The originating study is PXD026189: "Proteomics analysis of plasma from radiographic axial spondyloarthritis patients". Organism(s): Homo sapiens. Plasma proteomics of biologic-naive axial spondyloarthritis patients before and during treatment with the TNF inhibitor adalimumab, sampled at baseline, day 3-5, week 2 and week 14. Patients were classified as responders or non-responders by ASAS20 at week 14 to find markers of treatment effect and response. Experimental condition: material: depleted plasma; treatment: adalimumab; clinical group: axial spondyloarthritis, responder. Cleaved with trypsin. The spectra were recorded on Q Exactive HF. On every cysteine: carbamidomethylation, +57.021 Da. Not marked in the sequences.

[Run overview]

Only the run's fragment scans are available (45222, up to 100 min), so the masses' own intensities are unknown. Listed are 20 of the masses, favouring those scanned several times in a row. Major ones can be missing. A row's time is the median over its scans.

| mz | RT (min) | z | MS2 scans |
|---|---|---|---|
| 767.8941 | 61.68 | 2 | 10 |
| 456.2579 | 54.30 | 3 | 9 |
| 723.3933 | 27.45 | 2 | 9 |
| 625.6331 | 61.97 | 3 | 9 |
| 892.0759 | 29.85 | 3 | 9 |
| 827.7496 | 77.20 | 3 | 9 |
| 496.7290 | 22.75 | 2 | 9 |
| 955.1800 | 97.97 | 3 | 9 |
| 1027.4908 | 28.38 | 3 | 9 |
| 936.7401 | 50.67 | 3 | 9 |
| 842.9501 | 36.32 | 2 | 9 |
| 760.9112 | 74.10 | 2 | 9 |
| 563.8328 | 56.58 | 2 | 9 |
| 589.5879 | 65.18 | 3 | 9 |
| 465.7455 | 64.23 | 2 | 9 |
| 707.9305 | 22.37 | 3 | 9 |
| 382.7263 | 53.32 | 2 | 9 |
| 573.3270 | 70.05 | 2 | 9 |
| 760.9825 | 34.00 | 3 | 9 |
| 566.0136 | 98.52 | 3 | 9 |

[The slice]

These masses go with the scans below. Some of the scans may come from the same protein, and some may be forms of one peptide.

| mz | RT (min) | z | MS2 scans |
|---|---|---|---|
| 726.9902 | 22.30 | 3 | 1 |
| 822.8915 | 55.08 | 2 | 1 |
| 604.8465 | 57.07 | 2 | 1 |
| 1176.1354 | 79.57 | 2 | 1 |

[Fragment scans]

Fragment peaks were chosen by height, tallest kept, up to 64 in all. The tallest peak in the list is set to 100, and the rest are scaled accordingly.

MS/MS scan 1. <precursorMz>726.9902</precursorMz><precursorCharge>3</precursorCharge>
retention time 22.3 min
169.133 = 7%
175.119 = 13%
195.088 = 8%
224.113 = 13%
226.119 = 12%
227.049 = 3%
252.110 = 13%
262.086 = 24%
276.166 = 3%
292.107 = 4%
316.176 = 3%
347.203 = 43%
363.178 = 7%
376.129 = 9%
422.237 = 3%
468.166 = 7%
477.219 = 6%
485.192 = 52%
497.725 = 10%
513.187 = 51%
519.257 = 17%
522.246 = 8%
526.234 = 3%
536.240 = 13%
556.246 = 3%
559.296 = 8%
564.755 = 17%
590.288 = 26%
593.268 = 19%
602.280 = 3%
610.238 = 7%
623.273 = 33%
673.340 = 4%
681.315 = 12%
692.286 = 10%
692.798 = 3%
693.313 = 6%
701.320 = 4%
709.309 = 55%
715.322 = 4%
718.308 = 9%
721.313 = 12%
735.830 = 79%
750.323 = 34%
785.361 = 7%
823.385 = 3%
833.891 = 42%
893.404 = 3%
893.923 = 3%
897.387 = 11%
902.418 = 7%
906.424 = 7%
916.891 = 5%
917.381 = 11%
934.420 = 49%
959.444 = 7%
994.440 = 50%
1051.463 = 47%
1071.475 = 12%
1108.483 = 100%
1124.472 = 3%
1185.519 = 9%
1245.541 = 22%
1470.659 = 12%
Rank 1: TCNHPVPQHGGPFCAGDATR
Conf.: 99%
Explained peaks:
- 175.119: y1
- 276.166: y2
- 347.203: y3
- 519.257: y5
- 590.288: y6
- 750.323: y7
- 897.387: y8
- 994.440: y9
- 497.725: y9++
- 1051.463: y10
- 526.234: y10++
- 1108.483: y11
- 1245.541: y12
- 623.273: y12++
- 1470.659: y14
- 735.830: y14++
- 785.361: y15++
- 833.891: y16++
- 902.418: y17++
- 959.444: y18++
- 262.086: b2
- 376.129: b3
- 513.187: b4
- 610.238: b5
- 709.309: b6
- 934.420: b8
- 1071.475: b9
- 536.240: b9++
- 564.755: b10++
- 1185.519: b11
- 593.268: b11++
- 715.322: b13++
- 916.891: b17++
- 893.404: y17-H2O++
- 692.286: b6-NH3
- 556.246: b10-NH3++
- 485.192: a4
- 681.315: a6
- 906.424: a8
- 721.313: parent-NH3+++
- 195.088: int HG
- 224.113: int NH-CO
- 226.119: int PQ
- 252.110: int NH
- 363.178: int PQH
- 422.237: int PVPQ
- 477.219: int PQHGG
- 559.296: int PVPQH

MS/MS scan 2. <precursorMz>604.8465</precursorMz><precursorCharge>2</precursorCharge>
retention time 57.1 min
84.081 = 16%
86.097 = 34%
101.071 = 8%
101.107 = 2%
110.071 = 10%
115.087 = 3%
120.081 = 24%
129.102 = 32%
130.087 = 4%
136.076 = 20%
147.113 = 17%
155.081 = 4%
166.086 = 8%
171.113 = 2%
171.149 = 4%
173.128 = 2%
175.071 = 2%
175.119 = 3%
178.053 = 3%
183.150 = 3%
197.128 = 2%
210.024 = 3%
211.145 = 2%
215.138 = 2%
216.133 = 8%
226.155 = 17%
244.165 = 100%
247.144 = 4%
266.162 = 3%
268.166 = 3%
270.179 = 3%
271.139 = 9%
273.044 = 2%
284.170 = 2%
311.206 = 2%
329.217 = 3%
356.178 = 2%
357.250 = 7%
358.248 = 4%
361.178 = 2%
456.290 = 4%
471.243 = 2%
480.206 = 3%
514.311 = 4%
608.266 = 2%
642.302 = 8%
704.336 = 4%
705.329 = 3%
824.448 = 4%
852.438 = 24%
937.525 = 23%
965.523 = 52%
Rank 1: Q(-17.03)RLCTPLLPK
Conf.: 35%
Not ruled out: none of these (prob. 65%)
Explained peaks:
- 147.113: y1
- 244.165: y2
- 357.250: y3
- 642.302: b5
- 852.438: b7
- 965.523: b8
- 129.102: y1-H2O
- 130.087: y1-NH3
- 226.155: y2-H2O
- 361.178: b6-H2O++
- 824.448: a7
- 937.525: a8
- 183.150: int PL-CO
- 211.145: int PL
- 84.081: K-NH3 immonium
- 86.097: L/I immonium
- 101.107: K immonium

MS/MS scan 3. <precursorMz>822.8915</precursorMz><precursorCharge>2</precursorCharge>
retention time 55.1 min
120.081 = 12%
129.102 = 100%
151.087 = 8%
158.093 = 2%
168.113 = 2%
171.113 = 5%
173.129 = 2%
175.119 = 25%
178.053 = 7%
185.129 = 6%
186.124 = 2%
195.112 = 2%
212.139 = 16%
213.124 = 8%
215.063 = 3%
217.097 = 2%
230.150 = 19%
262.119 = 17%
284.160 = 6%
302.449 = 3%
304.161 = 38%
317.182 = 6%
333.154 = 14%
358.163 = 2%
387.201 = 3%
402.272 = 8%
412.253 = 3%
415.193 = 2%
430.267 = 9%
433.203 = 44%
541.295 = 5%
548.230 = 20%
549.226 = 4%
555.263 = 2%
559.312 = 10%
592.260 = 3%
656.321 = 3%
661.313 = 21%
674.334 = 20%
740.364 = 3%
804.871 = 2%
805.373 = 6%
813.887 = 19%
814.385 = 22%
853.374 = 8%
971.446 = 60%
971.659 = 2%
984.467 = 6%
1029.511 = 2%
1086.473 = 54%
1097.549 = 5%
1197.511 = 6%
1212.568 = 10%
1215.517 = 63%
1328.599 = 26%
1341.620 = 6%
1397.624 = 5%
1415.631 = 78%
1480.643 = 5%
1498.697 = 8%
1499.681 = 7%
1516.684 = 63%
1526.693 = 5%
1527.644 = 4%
Rank 1: KTSLEDFYLDEER
Conf.: 99%
Explained peaks:
- 175.119: y1
- 304.161: y2
- 433.203: y3
- 548.230: y4
- 661.313: y5
- 971.446: y7
- 1086.473: y8
- 1215.517: y9
- 1328.599: y10
- 1415.631: y11
- 1516.684: y12
- 230.150: b2
- 317.182: b3
- 430.267: b4
- 559.312: b5
- 674.334: b6
- 984.467: b8
- 1097.549: b9
- 1212.568: b10
- 1341.620: b11
- 158.093: y1-NH3
- 415.193: y3-H2O
- 1197.511: y9-H2O
- 1397.624: y11-H2O
- 212.139: b2-H2O
- 213.124: b2-NH3
- 412.253: b4-H2O
- 541.295: b5-H2O
- 656.321: b6-H2O
- 402.272: a4
- 813.887: parent-H2O++
- 358.163: int LED
- 120.081: F immonium
- 814.385: parent-H2O++ isotope

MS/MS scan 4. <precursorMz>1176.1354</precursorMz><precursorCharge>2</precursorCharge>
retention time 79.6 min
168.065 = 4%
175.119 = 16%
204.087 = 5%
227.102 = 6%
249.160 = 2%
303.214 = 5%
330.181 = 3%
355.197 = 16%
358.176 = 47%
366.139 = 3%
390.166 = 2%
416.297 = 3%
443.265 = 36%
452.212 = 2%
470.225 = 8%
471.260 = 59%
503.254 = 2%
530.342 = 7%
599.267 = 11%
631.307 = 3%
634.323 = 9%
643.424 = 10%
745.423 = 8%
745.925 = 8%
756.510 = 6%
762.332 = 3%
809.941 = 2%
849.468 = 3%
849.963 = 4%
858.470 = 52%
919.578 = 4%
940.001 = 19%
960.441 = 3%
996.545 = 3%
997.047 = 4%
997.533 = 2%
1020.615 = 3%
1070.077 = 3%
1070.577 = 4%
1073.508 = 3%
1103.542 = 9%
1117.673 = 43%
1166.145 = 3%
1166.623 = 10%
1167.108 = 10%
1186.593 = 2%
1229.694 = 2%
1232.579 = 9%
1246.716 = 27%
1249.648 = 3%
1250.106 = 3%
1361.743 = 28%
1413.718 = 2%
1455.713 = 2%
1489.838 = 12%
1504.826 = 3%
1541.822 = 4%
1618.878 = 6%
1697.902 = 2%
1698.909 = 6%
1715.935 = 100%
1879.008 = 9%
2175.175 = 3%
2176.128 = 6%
Rank 1: EPPLWHAEFTKEELVQKLR picked at isotope +1
Conf.: 65%
Not ruled out: none of these (prob. 35%)
Explained peaks:
- 175.119: y1
- 416.297: y3
- 643.424: y5
- 756.510: y6
- 227.102: b2
- 2176.128: b18
- 1166.623: parent-H2O++
- 1167.108: parent-NH3++

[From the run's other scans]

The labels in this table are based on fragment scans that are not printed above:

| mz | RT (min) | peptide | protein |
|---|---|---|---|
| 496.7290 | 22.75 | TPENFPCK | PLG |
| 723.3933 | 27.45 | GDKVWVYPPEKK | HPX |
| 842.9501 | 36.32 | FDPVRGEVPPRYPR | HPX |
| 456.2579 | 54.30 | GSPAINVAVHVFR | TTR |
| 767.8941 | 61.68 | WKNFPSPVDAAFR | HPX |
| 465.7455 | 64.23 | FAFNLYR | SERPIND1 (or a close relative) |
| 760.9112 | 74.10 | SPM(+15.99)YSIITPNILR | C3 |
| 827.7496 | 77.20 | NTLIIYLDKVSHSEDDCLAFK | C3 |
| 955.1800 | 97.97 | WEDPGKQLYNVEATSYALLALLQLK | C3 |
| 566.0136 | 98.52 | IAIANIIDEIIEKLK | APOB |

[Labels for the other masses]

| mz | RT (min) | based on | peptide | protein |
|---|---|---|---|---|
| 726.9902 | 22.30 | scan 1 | TCNHPVPQHGGPFCAGDATR | CFP |
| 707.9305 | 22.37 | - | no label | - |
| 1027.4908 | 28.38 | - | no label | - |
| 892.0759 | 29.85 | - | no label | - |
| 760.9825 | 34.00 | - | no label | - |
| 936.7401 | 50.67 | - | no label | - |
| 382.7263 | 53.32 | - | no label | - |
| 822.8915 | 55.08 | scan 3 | KTSLEDFYLDEER | SERPINF1 |
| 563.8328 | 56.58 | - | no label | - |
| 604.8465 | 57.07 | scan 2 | Q(-17.03)RLCTPLLPK (only a guess) | CFP, if the peptide is right |
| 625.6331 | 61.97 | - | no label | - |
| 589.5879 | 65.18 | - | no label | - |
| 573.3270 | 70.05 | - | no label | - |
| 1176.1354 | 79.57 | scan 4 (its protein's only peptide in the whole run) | EPPLWHAEFTKEELVQKLR picked at isotope +1 (uncertain) | RGPD5 (or a close relative), if the peptide is right (rests on one peptide) |